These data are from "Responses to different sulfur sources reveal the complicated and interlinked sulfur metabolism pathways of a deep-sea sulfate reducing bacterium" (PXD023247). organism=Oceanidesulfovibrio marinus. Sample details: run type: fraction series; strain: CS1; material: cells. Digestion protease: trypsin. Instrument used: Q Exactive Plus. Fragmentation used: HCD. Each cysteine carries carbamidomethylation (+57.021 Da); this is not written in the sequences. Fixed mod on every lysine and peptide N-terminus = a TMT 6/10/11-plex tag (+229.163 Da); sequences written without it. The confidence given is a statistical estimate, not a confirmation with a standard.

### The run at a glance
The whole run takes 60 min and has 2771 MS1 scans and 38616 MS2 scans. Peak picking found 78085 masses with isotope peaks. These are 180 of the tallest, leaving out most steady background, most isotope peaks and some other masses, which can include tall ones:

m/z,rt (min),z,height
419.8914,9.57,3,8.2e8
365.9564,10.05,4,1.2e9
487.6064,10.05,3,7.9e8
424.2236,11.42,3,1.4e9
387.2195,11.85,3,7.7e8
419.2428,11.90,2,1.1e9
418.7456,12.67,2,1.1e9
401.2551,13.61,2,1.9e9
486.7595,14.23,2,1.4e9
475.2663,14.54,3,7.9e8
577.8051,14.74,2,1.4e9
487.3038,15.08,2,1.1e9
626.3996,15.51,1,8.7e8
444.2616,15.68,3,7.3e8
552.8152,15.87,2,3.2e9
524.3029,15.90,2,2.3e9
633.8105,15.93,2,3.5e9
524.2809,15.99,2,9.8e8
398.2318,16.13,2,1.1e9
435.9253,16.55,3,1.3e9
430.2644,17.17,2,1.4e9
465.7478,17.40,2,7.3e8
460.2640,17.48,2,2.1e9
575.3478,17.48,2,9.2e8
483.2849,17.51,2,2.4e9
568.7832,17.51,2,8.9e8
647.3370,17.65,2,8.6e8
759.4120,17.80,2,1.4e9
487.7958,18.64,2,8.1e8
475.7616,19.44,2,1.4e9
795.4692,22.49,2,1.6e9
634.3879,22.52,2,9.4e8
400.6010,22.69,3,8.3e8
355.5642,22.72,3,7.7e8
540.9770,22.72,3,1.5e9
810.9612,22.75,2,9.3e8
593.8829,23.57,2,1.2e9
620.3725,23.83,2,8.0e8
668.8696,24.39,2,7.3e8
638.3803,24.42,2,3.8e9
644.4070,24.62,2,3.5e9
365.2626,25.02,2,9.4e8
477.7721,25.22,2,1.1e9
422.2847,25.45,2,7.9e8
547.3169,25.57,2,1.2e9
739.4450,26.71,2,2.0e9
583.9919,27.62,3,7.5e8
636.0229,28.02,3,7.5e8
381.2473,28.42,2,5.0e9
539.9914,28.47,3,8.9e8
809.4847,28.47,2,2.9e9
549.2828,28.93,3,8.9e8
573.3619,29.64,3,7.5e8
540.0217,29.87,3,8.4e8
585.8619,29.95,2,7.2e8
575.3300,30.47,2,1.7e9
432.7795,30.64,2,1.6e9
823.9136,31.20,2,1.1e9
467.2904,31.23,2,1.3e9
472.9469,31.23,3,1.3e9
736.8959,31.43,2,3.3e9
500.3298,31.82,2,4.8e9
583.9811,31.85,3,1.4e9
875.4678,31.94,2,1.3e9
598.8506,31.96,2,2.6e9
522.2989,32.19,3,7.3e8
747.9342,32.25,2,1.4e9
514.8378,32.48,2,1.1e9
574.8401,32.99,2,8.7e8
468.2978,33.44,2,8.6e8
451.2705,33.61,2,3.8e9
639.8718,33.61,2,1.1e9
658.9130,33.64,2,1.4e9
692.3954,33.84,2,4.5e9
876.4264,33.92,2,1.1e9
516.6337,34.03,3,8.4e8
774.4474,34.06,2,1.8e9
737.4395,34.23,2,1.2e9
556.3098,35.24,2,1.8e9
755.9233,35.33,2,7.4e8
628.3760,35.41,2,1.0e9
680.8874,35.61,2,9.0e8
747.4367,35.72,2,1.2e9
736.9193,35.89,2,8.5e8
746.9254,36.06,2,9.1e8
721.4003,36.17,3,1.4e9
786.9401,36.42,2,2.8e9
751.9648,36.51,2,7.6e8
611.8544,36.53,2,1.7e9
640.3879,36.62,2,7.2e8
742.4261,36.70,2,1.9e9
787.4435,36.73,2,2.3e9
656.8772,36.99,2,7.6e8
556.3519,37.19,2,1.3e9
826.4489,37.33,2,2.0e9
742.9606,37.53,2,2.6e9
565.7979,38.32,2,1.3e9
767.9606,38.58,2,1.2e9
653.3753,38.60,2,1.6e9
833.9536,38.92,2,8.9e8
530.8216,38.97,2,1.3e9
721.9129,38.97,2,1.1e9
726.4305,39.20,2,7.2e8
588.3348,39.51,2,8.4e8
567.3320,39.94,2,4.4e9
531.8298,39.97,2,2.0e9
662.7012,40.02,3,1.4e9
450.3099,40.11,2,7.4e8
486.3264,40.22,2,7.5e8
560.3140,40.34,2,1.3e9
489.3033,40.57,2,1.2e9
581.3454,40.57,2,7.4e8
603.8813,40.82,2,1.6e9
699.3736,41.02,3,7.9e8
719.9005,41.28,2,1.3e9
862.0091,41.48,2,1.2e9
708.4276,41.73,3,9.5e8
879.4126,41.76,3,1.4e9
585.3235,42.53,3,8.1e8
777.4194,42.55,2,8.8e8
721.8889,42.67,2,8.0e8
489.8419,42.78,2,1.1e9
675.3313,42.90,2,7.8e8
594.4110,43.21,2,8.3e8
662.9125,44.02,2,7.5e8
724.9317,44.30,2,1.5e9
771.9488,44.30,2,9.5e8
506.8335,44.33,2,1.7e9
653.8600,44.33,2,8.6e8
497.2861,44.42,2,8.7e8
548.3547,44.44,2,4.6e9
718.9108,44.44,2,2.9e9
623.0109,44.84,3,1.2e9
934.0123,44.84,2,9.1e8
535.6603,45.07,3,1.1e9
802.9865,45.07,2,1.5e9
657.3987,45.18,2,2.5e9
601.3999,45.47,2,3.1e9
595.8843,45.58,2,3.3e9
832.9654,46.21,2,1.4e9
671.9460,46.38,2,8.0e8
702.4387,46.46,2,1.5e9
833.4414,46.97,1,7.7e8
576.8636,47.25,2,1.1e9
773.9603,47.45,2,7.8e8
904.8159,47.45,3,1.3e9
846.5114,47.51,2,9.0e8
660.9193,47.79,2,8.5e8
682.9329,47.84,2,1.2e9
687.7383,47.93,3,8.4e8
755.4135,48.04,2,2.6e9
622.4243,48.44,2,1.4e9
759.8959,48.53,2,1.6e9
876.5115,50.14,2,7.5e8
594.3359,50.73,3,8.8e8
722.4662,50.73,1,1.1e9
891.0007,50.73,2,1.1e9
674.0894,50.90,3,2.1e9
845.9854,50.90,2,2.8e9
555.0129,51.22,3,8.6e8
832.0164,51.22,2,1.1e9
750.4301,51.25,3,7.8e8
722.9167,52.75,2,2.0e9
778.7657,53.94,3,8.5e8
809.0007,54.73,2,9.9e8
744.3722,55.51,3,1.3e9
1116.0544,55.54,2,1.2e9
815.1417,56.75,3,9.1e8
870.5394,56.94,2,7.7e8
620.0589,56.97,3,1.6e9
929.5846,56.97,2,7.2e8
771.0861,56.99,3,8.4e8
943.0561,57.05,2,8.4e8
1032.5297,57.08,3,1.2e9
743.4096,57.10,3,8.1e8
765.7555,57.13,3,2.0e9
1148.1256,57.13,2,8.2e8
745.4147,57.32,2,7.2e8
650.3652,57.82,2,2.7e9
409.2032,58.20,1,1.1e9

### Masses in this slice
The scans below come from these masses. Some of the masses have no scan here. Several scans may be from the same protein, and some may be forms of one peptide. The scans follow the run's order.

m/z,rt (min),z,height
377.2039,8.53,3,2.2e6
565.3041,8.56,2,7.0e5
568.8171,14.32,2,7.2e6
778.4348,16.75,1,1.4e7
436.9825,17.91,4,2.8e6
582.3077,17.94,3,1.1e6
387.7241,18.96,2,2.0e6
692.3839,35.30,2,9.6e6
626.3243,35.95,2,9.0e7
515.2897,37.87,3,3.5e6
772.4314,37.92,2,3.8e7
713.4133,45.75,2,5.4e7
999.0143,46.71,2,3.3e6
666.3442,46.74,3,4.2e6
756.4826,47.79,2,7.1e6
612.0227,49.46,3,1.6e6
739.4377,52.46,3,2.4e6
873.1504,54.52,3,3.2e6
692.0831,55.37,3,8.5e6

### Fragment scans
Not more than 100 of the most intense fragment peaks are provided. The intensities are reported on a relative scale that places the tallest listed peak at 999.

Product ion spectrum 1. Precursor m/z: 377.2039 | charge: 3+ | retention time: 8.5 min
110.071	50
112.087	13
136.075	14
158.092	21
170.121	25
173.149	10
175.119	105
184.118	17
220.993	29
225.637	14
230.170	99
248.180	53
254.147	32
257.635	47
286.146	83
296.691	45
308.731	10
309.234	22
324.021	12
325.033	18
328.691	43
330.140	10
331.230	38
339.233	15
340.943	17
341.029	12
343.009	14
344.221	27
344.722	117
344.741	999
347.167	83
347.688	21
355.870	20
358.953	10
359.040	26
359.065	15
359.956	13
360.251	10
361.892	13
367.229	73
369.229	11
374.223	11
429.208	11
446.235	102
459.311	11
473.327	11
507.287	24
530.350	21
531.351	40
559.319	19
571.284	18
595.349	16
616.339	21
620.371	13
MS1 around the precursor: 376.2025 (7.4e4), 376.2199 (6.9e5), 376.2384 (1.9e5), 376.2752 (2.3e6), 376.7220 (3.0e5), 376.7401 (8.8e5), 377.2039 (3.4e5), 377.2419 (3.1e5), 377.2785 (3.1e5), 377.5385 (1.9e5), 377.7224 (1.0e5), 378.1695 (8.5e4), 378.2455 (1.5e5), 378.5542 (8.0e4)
Plausible peptides:
1. HM[Oxidation]GLVGDR | very strong
Protein: Cobyrinate a,c-diamide synthase (cbiA, A0ABX6NJ58)
Labelled peaks: {"175.119": "y1", "446.235": "y4", "230.170": "tag ion", "286.146": "b3^2", "347.167": "y3", "367.229": "b1", "110.071": "Imm-H", "257.635": "b2^2", "507.287": "b3-CH4SO", "616.339": "y6", "158.092": "y1-NH3", "355.870": "p-CH4SO^3", "559.319": "y5", "571.284": "b3", "184.118": "b1^2", "339.233": "a1", "620.371": "b4-CH4SO", "112.087": "Imm-R-NH3", "429.208": "y4-NH3", "330.140": "y3-NH3"}

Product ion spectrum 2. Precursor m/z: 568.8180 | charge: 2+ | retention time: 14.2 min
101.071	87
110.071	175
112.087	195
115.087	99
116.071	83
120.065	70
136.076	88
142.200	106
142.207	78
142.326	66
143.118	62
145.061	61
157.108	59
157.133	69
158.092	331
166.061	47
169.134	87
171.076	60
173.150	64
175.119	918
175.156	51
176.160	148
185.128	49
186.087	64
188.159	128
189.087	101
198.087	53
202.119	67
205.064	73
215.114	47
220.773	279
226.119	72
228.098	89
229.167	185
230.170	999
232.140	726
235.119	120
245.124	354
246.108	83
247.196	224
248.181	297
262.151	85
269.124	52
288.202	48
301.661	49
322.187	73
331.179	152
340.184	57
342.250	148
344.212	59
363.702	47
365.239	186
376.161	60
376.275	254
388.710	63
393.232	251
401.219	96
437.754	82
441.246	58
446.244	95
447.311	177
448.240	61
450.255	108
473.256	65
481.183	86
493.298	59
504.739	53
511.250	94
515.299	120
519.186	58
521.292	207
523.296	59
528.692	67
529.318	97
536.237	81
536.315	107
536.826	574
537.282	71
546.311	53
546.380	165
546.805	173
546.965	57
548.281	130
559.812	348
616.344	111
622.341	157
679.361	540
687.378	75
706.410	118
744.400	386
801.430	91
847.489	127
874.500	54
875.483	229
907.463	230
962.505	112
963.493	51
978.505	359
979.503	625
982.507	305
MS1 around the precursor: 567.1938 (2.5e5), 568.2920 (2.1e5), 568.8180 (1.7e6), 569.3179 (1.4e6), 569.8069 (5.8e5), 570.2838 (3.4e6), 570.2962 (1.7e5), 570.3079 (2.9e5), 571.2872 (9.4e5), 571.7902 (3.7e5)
Plausible peptides:
1. YGATGPVSR | very strong
Protein: NADH-quinone oxidoreductase subunit D (nuoD, A0ABX6NP24)
Labelled peaks: {"230.170": "tag ion", "175.119": "y1", "679.361": "b5", "744.400": "y8", "245.124": "y2-NH3", "559.812": "p-H2O^2", "158.092": "y1-NH3", "393.232": "b1", "875.483": "b7", "521.292": "b3", "112.087": "Imm-R-NH3", "365.239": "a1", "622.341": "b4", "847.489": "a7", "515.299": "y5", "616.344": "y6", "450.255": "b2", "136.076": "Imm-Y", "262.151": "y2", "687.378": "y7", "157.108": "y1-H2O", "493.298": "a3", "441.246": "y4-NH3", "363.702": "y8-H2O^2"}

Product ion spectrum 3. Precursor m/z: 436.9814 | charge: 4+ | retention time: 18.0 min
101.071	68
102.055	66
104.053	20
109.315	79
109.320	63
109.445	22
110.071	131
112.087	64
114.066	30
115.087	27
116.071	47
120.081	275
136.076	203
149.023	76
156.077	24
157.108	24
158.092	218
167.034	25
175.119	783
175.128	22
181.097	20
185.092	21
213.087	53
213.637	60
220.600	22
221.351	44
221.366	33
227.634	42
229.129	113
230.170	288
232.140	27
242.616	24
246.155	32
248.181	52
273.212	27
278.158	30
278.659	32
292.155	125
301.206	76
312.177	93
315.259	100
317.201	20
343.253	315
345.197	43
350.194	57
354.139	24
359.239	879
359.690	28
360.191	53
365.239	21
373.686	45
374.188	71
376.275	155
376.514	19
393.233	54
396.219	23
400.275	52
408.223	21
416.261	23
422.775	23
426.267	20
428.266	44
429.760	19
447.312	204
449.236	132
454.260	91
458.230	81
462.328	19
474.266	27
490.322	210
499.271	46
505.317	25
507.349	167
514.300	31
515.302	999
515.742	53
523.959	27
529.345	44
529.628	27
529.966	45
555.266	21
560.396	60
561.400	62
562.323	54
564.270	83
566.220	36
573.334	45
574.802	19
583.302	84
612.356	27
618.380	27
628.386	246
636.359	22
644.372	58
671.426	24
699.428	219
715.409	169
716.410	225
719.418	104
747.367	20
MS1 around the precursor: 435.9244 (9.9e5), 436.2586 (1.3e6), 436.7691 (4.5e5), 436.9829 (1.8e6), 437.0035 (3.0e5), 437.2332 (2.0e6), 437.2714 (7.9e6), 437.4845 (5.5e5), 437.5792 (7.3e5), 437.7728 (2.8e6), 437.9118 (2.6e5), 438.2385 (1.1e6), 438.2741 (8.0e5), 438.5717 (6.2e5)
Plausible peptides:
1. IFQPDTDHIHHR | strong
Protein: Undecaprenyl/decaprenyl-phosphate alpha-N-acetylglucosaminyl 1-phosphate transferase (DQK91_00930, A0A6P1ZLY2)
Labelled peaks: {"175.119": "y1", "343.253": "b1", "230.170": "tag ion", "120.081": "Imm-F", "158.092": "y1-NH3", "490.322": "b2", "449.236": "y3", "110.071": "Imm-H", "315.259": "a1", "312.177": "y2", "564.270": "y9^2", "458.230": "y7^2", "101.071": "Imm-Q", "112.087": "Imm-R-NH3", "350.194": "y5^2", "562.323": "y4", "515.742": "y8^2", "566.220": "PDTDH internal", "618.380": "b3", "354.139": "TDH internal", "157.108": "y1-H2O", "555.266": "y9-H2O^2", "462.328": "a2", "376.514": "y9^3"}

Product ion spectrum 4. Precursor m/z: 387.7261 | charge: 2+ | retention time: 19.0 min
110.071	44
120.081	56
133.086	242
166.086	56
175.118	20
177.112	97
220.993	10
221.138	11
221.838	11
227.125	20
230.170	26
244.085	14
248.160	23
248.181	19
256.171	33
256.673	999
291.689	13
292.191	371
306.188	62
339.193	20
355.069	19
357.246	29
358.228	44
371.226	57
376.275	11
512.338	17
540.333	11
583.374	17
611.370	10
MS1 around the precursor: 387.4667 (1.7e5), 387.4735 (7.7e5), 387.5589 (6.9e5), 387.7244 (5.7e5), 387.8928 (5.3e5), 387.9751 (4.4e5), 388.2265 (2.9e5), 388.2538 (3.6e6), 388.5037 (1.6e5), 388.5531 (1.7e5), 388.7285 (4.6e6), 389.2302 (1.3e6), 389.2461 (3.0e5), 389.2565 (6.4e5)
Plausible peptides: unknown

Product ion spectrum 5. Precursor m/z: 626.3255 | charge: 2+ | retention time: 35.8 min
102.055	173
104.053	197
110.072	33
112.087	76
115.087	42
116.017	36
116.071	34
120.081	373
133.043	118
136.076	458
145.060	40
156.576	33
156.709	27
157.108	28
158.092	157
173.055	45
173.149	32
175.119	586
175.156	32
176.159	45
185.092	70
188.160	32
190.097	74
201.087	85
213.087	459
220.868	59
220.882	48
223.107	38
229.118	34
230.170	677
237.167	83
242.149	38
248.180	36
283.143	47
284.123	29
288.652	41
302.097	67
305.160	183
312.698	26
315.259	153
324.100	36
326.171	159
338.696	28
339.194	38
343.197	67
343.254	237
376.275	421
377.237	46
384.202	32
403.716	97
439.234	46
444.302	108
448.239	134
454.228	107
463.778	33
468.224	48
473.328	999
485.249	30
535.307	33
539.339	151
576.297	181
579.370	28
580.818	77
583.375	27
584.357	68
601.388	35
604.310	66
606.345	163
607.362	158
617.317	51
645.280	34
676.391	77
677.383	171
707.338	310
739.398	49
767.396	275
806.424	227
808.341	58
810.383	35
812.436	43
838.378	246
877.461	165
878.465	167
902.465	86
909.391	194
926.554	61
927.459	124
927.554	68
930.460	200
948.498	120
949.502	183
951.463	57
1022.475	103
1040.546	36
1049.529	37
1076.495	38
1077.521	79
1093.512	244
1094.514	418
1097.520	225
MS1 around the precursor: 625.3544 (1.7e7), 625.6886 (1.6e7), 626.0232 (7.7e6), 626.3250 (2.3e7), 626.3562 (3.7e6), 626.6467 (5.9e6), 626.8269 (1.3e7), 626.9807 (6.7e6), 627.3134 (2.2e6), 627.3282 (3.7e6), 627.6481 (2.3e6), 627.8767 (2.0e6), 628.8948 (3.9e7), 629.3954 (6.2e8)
Plausible peptides:
1. LTYCYFR | very strong
Protein: NADH-quinone oxidoreductase subunit D (nuoD, A0ABX6NP24)
Labelled peaks: {"230.170": "tag ion", "175.119": "y1", "136.076": "Imm-Y", "120.081": "Imm-F", "767.396": "b4", "343.254": "b1", "930.460": "b5", "909.391": "y6", "305.160": "y2-NH3", "607.362": "b3", "158.092": "y1-NH3", "315.259": "a1", "133.043": "Imm-C(cam)", "444.302": "b2", "902.465": "a5", "1077.521": "b6", "112.087": "Imm-R-NH3", "808.341": "y5", "617.317": "p-H2O^2", "739.398": "a4", "468.224": "y3-NH3", "1049.529": "a6", "645.280": "y4", "485.249": "y3", "579.370": "a3", "157.108": "y1-H2O"}
Apparently also in the isolation window: FTGAAEAAPDLQPK, 3+, precursor 625.35. Ions: y1 376.275, y2 473.328, b3 535.307, y3 601.388, b4 606.345, b5 677.383, b6 806.424, b7 877.461, y6 926.554, b8 948.498

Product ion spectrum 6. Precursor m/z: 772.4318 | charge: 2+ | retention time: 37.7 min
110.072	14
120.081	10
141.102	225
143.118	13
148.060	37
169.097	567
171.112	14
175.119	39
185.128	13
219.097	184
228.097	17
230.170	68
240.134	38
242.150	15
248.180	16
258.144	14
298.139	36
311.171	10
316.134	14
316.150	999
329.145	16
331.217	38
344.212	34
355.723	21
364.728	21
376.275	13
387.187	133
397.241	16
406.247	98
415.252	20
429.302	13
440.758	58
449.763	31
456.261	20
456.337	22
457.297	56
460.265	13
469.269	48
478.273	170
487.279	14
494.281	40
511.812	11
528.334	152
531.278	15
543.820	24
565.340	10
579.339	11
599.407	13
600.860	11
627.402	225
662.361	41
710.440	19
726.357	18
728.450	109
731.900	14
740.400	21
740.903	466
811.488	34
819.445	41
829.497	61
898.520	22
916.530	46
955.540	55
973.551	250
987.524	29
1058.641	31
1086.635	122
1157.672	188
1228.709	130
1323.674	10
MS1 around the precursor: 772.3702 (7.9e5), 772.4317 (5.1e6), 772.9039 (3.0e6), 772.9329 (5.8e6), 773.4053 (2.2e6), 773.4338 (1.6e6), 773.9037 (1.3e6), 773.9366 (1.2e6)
Plausible peptides:
1. NLAVTTSGIAAPAE | very strong
Protein: Carbamoyl phosphate synthase small chain (carA, A0ABX6NJC2)
Labelled peaks: {"316.150": "y3", "169.097": "AP internal", "973.551": "b8", "627.402": "b4", "141.102": "AP-CO internal", "1157.672": "b10", "219.097": "y2", "528.334": "b3", "387.187": "y4", "1228.709": "b11", "1086.635": "b9", "728.450": "b5", "230.170": "tag ion", "829.497": "b6", "457.297": "b2", "955.540": "b8-H2O", "916.530": "b7", "240.134": "AAP internal", "148.060": "y1", "298.139": "y3-H2O", "344.212": "b1", "811.488": "b6-H2O", "1058.641": "a9", "898.520": "b7-H2O", "710.440": "b5-H2O", "242.150": "GIA internal", "171.112": "AV internal", "258.144": "SGI internal", "143.118": "AV-CO internal", "429.302": "a2", "599.407": "a4", "185.128": "LA internal", "311.171": "AAPA internal"}

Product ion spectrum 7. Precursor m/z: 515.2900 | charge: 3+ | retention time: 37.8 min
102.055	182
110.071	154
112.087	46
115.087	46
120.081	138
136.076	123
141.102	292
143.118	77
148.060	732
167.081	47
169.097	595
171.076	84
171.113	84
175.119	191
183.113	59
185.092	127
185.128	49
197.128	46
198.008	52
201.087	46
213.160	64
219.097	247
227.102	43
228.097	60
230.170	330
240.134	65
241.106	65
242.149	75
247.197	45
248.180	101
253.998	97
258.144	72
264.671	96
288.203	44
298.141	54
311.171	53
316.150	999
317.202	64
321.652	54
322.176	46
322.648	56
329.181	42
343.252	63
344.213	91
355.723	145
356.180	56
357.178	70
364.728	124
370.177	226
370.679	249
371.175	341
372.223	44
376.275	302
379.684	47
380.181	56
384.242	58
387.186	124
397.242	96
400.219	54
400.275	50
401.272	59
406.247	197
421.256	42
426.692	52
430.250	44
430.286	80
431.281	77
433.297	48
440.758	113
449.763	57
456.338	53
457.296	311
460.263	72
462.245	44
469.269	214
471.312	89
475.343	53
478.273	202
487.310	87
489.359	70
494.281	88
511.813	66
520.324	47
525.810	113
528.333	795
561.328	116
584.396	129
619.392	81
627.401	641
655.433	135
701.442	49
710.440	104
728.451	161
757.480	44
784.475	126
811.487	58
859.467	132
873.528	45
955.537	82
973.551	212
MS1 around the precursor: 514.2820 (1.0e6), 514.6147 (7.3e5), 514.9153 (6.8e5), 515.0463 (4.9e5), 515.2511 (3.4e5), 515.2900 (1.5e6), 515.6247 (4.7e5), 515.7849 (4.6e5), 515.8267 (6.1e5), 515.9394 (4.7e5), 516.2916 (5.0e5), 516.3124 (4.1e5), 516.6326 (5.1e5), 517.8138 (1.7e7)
Same neutral mass as scan 6, in a different charge state and at about the same time. The peaks in common include scan 6's b3, b4, b5, b8, y1, y2, y3 and y4.
Plausible peptides:
1. NLAVTTSGIAAPAE | very strong
Protein: Carbamoyl phosphate synthase small chain (carA, A0ABX6NJC2)
Labelled peaks: {"316.150": "y3", "528.333": "b3", "148.060": "y1", "627.401": "b4", "230.170": "tag ion", "457.296": "b2", "219.097": "y2", "973.551": "b8", "102.055": "Imm-E", "728.451": "b5", "387.186": "y4", "710.440": "b5-H2O", "344.213": "b1", "955.537": "b8-H2O", "242.149": "GIA internal", "258.144": "SGI internal", "240.134": "AAP internal", "811.487": "b6-H2O", "298.141": "y3-H2O", "311.171": "AAPA internal", "201.087": "y2-H2O", "329.181": "SGIA internal"}

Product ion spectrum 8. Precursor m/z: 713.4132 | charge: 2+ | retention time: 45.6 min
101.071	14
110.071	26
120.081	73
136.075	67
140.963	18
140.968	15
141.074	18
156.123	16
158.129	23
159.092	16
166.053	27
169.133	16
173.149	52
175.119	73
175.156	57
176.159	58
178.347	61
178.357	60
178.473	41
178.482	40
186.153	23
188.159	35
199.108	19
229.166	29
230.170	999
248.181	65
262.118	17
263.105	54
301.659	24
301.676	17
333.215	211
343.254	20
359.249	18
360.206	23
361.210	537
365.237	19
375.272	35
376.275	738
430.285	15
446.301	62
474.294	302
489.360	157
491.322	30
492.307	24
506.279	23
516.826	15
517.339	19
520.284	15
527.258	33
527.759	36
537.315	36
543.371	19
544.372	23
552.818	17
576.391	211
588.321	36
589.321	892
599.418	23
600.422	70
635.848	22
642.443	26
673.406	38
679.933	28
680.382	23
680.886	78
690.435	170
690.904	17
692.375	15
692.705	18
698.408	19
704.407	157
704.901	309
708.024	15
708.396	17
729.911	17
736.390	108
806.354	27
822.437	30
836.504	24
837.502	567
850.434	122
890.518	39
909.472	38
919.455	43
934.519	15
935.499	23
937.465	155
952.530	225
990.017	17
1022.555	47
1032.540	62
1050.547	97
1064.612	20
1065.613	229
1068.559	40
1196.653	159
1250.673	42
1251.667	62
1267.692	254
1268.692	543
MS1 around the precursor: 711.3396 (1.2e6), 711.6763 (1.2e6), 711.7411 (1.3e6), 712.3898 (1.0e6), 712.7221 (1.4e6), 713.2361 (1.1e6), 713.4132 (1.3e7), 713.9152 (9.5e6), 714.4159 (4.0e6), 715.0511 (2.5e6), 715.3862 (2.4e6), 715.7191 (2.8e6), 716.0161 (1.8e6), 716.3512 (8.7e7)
Plausible peptides:
1. MLDFNSIK | very strong
Protein: CoA-binding protein (E8L03_02310, A0ABX6NB63)
Labelled peaks: {"230.170": "tag ion", "589.321": "b3", "376.275": "y1", "837.502": "y5", "361.210": "b1", "704.901": "p-NH3^2", "474.294": "b2", "1065.613": "y7", "952.530": "y6", "333.215": "a1", "576.391": "y3", "690.435": "y4", "704.407": "p-H2O^2", "489.360": "y2", "937.465": "b6", "850.434": "b5", "736.390": "b4", "1050.547": "b7", "120.081": "Imm-F", "1032.540": "b7-H2O", "446.301": "a2", "1022.555": "a7", "919.455": "b6-H2O", "673.406": "y4-NH3", "909.472": "a6", "822.437": "a5", "935.499": "y6-NH3", "359.249": "y1-NH3", "708.396": "a4", "262.118": "FN internal", "934.519": "y6-H2O"}

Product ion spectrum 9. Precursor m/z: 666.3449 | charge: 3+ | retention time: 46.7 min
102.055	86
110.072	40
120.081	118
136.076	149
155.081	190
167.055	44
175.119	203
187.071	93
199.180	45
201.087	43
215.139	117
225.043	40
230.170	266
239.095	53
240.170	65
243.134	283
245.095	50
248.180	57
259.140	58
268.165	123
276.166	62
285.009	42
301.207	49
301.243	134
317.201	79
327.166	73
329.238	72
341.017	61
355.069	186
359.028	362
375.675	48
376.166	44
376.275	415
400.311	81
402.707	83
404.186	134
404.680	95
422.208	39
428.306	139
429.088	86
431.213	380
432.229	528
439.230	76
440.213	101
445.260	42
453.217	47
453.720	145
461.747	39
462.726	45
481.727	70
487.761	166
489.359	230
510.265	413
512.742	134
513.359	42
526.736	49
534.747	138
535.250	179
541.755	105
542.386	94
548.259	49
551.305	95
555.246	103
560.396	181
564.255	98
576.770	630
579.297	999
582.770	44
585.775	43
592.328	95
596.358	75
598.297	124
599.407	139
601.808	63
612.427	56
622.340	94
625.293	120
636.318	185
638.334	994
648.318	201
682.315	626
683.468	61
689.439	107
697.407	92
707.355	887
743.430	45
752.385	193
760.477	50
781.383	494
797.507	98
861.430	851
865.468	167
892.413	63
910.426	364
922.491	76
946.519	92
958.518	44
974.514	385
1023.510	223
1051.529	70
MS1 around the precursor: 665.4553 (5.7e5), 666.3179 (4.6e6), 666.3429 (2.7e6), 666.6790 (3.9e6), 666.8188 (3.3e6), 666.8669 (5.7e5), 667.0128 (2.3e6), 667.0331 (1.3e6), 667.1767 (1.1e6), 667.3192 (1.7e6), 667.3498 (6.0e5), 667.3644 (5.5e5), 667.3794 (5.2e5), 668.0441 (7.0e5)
Plausible peptides:
1. ASGFDPGLLEVGDAYTR | weak
2. ASGFDPGLIEVGDAYTR | weak
I/L variants: identical fragment masses.
Protein: NADH-quinone oxidoreductase subunit D (nuoD, A0ABX6NP24)
Labelled peaks (first sequence): {"707.355": "b5", "861.430": "b7", "682.315": "y6", "781.383": "y7", "510.265": "y4", "974.514": "b8", "910.426": "y8", "230.170": "tag ion", "1023.510": "y9", "175.119": "y1", "136.076": "Imm-Y", "268.165": "PGL internal", "625.293": "y5", "120.081": "Imm-F", "592.328": "b4", "946.519": "a8", "102.055": "Imm-E", "439.230": "y3", "892.413": "y8-H2O", "276.166": "y2", "259.140": "y2-NH3", "301.207": "b1", "445.260": "b3"}

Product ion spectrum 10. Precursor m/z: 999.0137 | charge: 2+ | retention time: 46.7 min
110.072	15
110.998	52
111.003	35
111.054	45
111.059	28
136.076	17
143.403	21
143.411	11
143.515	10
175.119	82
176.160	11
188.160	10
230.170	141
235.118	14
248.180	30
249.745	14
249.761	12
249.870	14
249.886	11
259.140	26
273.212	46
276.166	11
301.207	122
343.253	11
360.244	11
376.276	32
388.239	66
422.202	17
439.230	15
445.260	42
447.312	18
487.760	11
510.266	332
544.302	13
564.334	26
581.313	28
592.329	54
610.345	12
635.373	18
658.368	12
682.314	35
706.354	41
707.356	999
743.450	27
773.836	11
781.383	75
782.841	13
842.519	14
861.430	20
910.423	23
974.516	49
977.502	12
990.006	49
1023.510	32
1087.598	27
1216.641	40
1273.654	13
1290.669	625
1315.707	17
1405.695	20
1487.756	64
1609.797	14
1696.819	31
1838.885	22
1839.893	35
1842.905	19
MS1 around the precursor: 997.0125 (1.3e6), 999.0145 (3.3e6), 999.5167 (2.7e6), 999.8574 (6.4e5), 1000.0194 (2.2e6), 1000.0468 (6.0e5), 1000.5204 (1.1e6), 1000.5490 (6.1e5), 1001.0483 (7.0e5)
Plausible peptides:
1. ASGFDPGLLEVGDAYTR | weak
2. ASGFDPGLIEVGDAYTR | weak
I/L variants: identical fragment masses.
Protein: NADH-quinone oxidoreductase subunit D (nuoD, A0ABX6NP24)
Labelled peaks (first sequence): {"707.356": "b5", "1290.669": "y12", "510.266": "y4", "230.170": "tag ion", "301.207": "b1", "175.119": "y1", "781.383": "y7", "388.239": "b2", "1487.756": "b13", "592.329": "b4", "990.006": "p-H2O^2", "974.516": "b8", "273.212": "a1", "445.260": "b3", "1216.641": "b10", "682.314": "y6", "1023.510": "y9", "1696.819": "y16", "1087.598": "b9", "564.334": "a4", "259.140": "y2-NH3", "910.423": "y8", "861.430": "b7", "1405.695": "y13", "1315.707": "b11", "422.202": "y3-NH3", "136.076": "Imm-Y", "439.230": "y3", "1609.797": "y15", "360.244": "a2", "276.166": "y2"}

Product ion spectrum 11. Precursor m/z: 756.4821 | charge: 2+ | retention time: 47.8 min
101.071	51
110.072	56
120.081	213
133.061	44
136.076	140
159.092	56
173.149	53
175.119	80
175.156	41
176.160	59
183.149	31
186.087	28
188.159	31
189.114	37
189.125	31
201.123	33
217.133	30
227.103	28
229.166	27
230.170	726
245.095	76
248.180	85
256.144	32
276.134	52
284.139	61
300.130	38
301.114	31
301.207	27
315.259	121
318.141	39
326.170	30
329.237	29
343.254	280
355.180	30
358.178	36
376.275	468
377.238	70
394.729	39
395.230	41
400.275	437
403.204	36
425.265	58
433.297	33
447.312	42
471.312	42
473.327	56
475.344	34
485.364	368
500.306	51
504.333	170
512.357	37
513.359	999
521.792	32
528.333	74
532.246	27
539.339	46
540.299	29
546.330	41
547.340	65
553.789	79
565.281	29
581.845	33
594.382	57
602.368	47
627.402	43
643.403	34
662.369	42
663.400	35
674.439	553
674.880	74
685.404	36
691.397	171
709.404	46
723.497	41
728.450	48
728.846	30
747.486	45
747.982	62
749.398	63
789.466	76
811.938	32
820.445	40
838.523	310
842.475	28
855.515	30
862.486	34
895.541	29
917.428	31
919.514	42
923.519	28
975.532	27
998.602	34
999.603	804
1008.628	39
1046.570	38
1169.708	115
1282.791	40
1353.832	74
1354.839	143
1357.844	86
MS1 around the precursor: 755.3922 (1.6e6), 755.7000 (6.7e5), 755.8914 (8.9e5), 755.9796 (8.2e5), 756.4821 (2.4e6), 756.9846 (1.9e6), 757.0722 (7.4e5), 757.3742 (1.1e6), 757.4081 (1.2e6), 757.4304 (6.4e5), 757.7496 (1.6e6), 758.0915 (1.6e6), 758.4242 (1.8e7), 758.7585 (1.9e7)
Plausible peptides:
1. LGIPLDGIQK | very strong
Protein: Carbohydrate kinase (DQK91_11155, A0A6P1ZJJ9)
Labelled peaks: {"513.359": "b3", "999.603": "y7", "230.170": "tag ion", "674.439": "y4", "376.275": "y1", "400.275": "b2", "485.364": "a3", "838.523": "b6", "343.254": "b1", "504.333": "y2", "315.259": "a1", "1169.708": "y9", "789.466": "y5", "101.071": "Imm-Q", "500.306": "y7^2", "723.497": "b5", "1008.628": "b8", "326.170": "PLD internal", "895.541": "b7"}

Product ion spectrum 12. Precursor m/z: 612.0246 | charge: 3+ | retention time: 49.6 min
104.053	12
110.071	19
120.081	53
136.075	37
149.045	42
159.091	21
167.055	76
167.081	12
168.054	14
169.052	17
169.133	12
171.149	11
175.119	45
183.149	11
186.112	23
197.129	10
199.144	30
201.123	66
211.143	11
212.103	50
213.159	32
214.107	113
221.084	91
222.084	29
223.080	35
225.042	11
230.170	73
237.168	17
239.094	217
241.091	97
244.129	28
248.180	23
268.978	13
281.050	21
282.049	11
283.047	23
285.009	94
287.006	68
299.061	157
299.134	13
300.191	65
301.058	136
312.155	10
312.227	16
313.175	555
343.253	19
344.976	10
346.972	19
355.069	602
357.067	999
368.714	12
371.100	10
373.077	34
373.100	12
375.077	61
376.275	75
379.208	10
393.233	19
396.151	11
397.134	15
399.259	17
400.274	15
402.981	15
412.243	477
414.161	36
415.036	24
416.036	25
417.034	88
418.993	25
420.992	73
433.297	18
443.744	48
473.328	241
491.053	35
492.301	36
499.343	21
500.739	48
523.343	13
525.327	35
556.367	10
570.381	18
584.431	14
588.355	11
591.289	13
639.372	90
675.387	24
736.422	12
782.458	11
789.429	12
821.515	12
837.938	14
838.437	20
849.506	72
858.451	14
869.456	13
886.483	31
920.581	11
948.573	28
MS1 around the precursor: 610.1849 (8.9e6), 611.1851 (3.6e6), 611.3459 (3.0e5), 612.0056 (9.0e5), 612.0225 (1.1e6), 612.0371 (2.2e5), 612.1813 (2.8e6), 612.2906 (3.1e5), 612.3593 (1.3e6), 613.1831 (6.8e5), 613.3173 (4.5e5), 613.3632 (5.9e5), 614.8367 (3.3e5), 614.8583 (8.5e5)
Plausible peptides:
1. YVFPLVPNSDPK | strong
Protein: histidine kinase (E8L03_12735, A0ABX6NGI9)
Labelled peaks: {"473.328": "y2", "639.372": "b3", "376.275": "y1", "230.170": "tag ion", "849.506": "b5", "120.081": "Imm-F", "443.744": "y6^2", "136.075": "Imm-Y", "492.301": "b2", "886.483": "y6", "948.573": "b6", "675.387": "y4", "393.233": "b1", "237.168": "y2^2", "869.456": "y6-NH3", "789.429": "y5", "736.422": "b4", "821.515": "a5", "588.355": "y3", "920.581": "a6"}

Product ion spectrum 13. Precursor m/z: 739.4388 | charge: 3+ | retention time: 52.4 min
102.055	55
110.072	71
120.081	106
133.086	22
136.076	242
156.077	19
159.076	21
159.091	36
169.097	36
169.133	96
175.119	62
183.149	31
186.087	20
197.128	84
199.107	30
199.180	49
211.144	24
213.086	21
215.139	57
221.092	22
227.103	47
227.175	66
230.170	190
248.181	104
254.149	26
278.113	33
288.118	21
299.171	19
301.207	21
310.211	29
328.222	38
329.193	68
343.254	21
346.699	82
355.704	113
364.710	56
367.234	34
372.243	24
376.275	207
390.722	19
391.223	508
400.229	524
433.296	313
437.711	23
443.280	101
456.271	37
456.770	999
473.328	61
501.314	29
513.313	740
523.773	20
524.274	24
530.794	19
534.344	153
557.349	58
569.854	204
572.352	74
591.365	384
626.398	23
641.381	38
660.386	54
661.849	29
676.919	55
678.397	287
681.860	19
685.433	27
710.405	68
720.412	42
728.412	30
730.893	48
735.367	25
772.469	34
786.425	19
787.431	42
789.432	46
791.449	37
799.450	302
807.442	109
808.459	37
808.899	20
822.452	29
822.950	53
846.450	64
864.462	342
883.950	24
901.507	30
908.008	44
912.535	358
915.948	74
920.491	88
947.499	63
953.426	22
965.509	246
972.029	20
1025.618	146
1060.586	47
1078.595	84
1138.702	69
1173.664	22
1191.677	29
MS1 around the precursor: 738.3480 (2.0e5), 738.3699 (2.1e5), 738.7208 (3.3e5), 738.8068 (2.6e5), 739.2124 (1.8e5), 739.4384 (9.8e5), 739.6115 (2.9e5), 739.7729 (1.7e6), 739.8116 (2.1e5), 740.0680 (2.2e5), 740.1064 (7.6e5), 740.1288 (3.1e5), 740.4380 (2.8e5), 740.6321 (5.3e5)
Plausible peptides:
1. AAAPTSALILLTGESGTGK | very strong
Protein: Sigma-54-dependent Fis family transcriptional regulator (E8L03_12210, A0ABX6NNP3)
Labelled peaks: {"591.365": "y4", "912.535": "b8", "864.462": "y7", "433.296": "y2", "799.450": "b7", "678.397": "y5", "965.509": "y8", "376.275": "y1", "230.170": "tag ion", "534.344": "y3", "1025.618": "b9", "807.442": "y6", "443.280": "b3", "1078.595": "y9", "1138.702": "b10", "710.405": "b6-H2O", "846.450": "y7-H2O", "947.499": "y8-H2O", "102.055": "Imm-E", "660.386": "y5-H2O", "1060.586": "y9-H2O", "789.432": "y6-H2O", "641.381": "b5", "328.222": "LLT internal", "728.412": "b6", "1191.677": "y10", "310.211": "LLT-H2O internal", "372.243": "b2", "1173.664": "y10-H2O", "288.118": "TGE internal", "301.207": "b1", "530.794": "y9-H2O^2"}

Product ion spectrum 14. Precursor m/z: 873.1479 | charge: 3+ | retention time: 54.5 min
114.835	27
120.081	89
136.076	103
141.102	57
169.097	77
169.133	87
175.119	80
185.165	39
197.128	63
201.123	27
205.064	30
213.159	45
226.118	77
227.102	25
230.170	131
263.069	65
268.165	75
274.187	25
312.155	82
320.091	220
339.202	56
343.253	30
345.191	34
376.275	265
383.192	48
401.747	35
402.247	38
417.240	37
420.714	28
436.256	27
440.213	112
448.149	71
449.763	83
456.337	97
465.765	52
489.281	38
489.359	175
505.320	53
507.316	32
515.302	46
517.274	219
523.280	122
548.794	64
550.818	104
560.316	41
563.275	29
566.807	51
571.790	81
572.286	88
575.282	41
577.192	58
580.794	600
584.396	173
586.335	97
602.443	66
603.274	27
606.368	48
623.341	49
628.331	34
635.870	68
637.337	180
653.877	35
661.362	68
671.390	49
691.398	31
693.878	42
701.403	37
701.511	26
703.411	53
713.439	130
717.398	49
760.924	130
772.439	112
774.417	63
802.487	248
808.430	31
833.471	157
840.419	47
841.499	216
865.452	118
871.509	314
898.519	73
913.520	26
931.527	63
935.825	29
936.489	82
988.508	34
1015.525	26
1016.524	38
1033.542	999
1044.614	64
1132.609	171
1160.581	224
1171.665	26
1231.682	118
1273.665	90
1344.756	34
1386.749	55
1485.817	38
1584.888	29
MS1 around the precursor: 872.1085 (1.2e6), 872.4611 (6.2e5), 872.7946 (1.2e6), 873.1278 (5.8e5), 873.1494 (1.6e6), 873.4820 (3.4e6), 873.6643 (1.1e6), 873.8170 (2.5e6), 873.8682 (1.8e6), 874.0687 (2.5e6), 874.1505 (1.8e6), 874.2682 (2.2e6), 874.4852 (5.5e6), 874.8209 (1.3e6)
Plausible peptides:
1. LLQEQGM[Oxidation]DLLVVPAGFTASQVR | very strong
Protein: Carbamoyl phosphate synthase small chain (carA, A0ABX6NJC2)
Labelled peaks: {"1033.542": "y10", "1160.581": "b8", "320.091": "GM[Oxidation]D internal", "517.274": "y10^2", "841.499": "b5", "584.396": "b3", "1132.609": "y11", "230.170": "tag ion", "713.439": "b4", "865.452": "y8", "1231.682": "y12", "456.337": "b2", "1273.665": "b9", "120.081": "Imm-F", "936.489": "y9", "175.119": "y1", "226.118": "PAG internal", "268.165": "VPA internal", "898.519": "b6", "448.149": "QGM[Oxidation]D internal", "661.362": "y6", "1386.749": "b10", "566.807": "y11^2", "560.316": "y5", "489.281": "y4", "1016.524": "y10-NH3", "1485.817": "b11", "402.247": "y3", "1344.756": "y13", "808.430": "y7", "343.253": "b1", "1584.888": "b12", "1015.525": "y10-H2O", "274.187": "y2"}

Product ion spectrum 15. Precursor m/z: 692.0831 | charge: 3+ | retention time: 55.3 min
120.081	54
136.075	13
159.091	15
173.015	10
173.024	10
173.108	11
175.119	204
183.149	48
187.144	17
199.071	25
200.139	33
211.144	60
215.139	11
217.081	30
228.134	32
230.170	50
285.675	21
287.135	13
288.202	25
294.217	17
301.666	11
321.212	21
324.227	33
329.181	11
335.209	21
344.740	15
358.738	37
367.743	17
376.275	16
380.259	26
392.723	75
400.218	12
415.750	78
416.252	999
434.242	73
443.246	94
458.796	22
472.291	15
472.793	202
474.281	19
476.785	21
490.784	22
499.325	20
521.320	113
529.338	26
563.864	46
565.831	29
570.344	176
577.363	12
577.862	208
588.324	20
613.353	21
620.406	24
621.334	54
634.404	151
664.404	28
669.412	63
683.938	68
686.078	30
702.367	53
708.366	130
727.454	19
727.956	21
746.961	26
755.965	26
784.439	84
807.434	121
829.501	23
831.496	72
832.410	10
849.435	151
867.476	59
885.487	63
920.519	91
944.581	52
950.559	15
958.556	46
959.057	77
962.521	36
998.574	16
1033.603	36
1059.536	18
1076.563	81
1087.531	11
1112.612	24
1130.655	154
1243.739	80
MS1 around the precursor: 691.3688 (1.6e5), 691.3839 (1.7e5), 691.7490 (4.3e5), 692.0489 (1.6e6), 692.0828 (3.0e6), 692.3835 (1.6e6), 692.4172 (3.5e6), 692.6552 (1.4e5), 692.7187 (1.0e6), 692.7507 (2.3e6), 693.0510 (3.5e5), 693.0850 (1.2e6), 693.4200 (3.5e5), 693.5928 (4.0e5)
Plausible peptides:
1. KEDIPLLVSGFLER | very strong
Protein: Sigma-54-dependent Fis family transcriptional regulator (E8L03_12210, A0ABX6NNP3)
Labelled peaks: {"416.252": "b3^2", "577.862": "b6^2", "175.119": "y1", "472.793": "b4^2", "1130.655": "y10", "634.404": "b7^2", "708.366": "y6", "807.434": "y7", "521.320": "b5^2", "920.519": "y8", "1243.739": "y11", "831.496": "b3", "683.938": "b8^2", "211.144": "IP internal", "120.081": "Imm-F", "621.334": "y5", "944.581": "b4", "230.170": "tag ion", "183.149": "IP-CO internal", "358.738": "b2^2", "1033.603": "y9", "324.227": "IPL internal", "686.078": "p-H2O^3", "565.831": "y10^2", "755.965": "b10^2", "746.961": "b10-H2O^2", "829.501": "b11^2", "727.956": "b9^2 M+1", "727.454": "b9^2", "294.217": "b1^2", "950.559": "b13^2", "287.135": "y2-NH3", "400.218": "y3-NH3"}

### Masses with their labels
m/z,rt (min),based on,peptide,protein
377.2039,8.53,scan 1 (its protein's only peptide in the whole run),HM[Oxidation]GLVGDR,cbiA (rests on one peptide)
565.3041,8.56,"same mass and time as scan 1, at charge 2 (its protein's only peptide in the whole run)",HM[Oxidation]GLVGDR,cbiA (rests on one peptide)
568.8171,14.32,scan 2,YGATGPVSR,nuoD
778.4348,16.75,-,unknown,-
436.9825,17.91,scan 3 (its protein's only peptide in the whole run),IFQPDTDHIHHR,Undecaprenyl/decaprenyl-phosphate alpha-N-acetylglucosaminyl 1-phosphate transferase (A0A6P1ZLY2) (rests on one peptide)
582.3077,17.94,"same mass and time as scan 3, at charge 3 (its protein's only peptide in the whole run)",IFQPDTDHIHHR,Undecaprenyl/decaprenyl-phosphate alpha-N-acetylglucosaminyl 1-phosphate transferase (A0A6P1ZLY2) (rests on one peptide)
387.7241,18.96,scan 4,unknown,-
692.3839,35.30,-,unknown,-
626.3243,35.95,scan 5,LTYCYFR,nuoD
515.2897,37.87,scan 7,NLAVTTSGIAAPAE,carA
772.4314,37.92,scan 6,NLAVTTSGIAAPAE,carA
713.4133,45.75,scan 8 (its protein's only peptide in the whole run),MLDFNSIK,CoA-binding protein (A0ABX6NB63) (rests on one peptide)
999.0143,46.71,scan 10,ASGFDPGLLEVGDAYTR (I or L uncertain),nuoD
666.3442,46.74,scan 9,ASGFDPGLLEVGDAYTR (I or L uncertain),nuoD
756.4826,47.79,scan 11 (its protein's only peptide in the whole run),LGIPLDGIQK,Carbohydrate kinase (A0A6P1ZJJ9) (rests on one peptide)
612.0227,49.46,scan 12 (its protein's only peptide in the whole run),YVFPLVPNSDPK,histidine kinase (A0ABX6NGI9) (rests on one peptide)
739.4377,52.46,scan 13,AAAPTSALILLTGESGTGK,Sigma-54-dependent Fis family transcriptional regulator (A0ABX6NNP3)
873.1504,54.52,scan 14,LLQEQGM[Oxidation]DLLVVPAGFTASQVR,carA
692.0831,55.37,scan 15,KEDIPLLVSGFLER,Sigma-54-dependent Fis family transcriptional regulator (A0ABX6NNP3)

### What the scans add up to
- Scans 2, 5, 9 and 10: 3 peptides of NADH-quinone oxidoreductase subunit D (nuoD, A0ABX6NP24). These scans cover residues 17-33, 186-192 and 250-258 of its 406 residues.
- Scans 6, 7 and 14: 2 peptides of Carbamoyl phosphate synthase small chain (carA, A0ABX6NJC2). These scans cover residues 211-232 and 373-386 of its 386 residues.
- Scans 13 and 15: 2 peptides of Sigma-54-dependent Fis family transcriptional regulator (E8L03_12210, A0ABX6NNP3). These scans cover residues 171-189 and 330-343 of its 477 residues.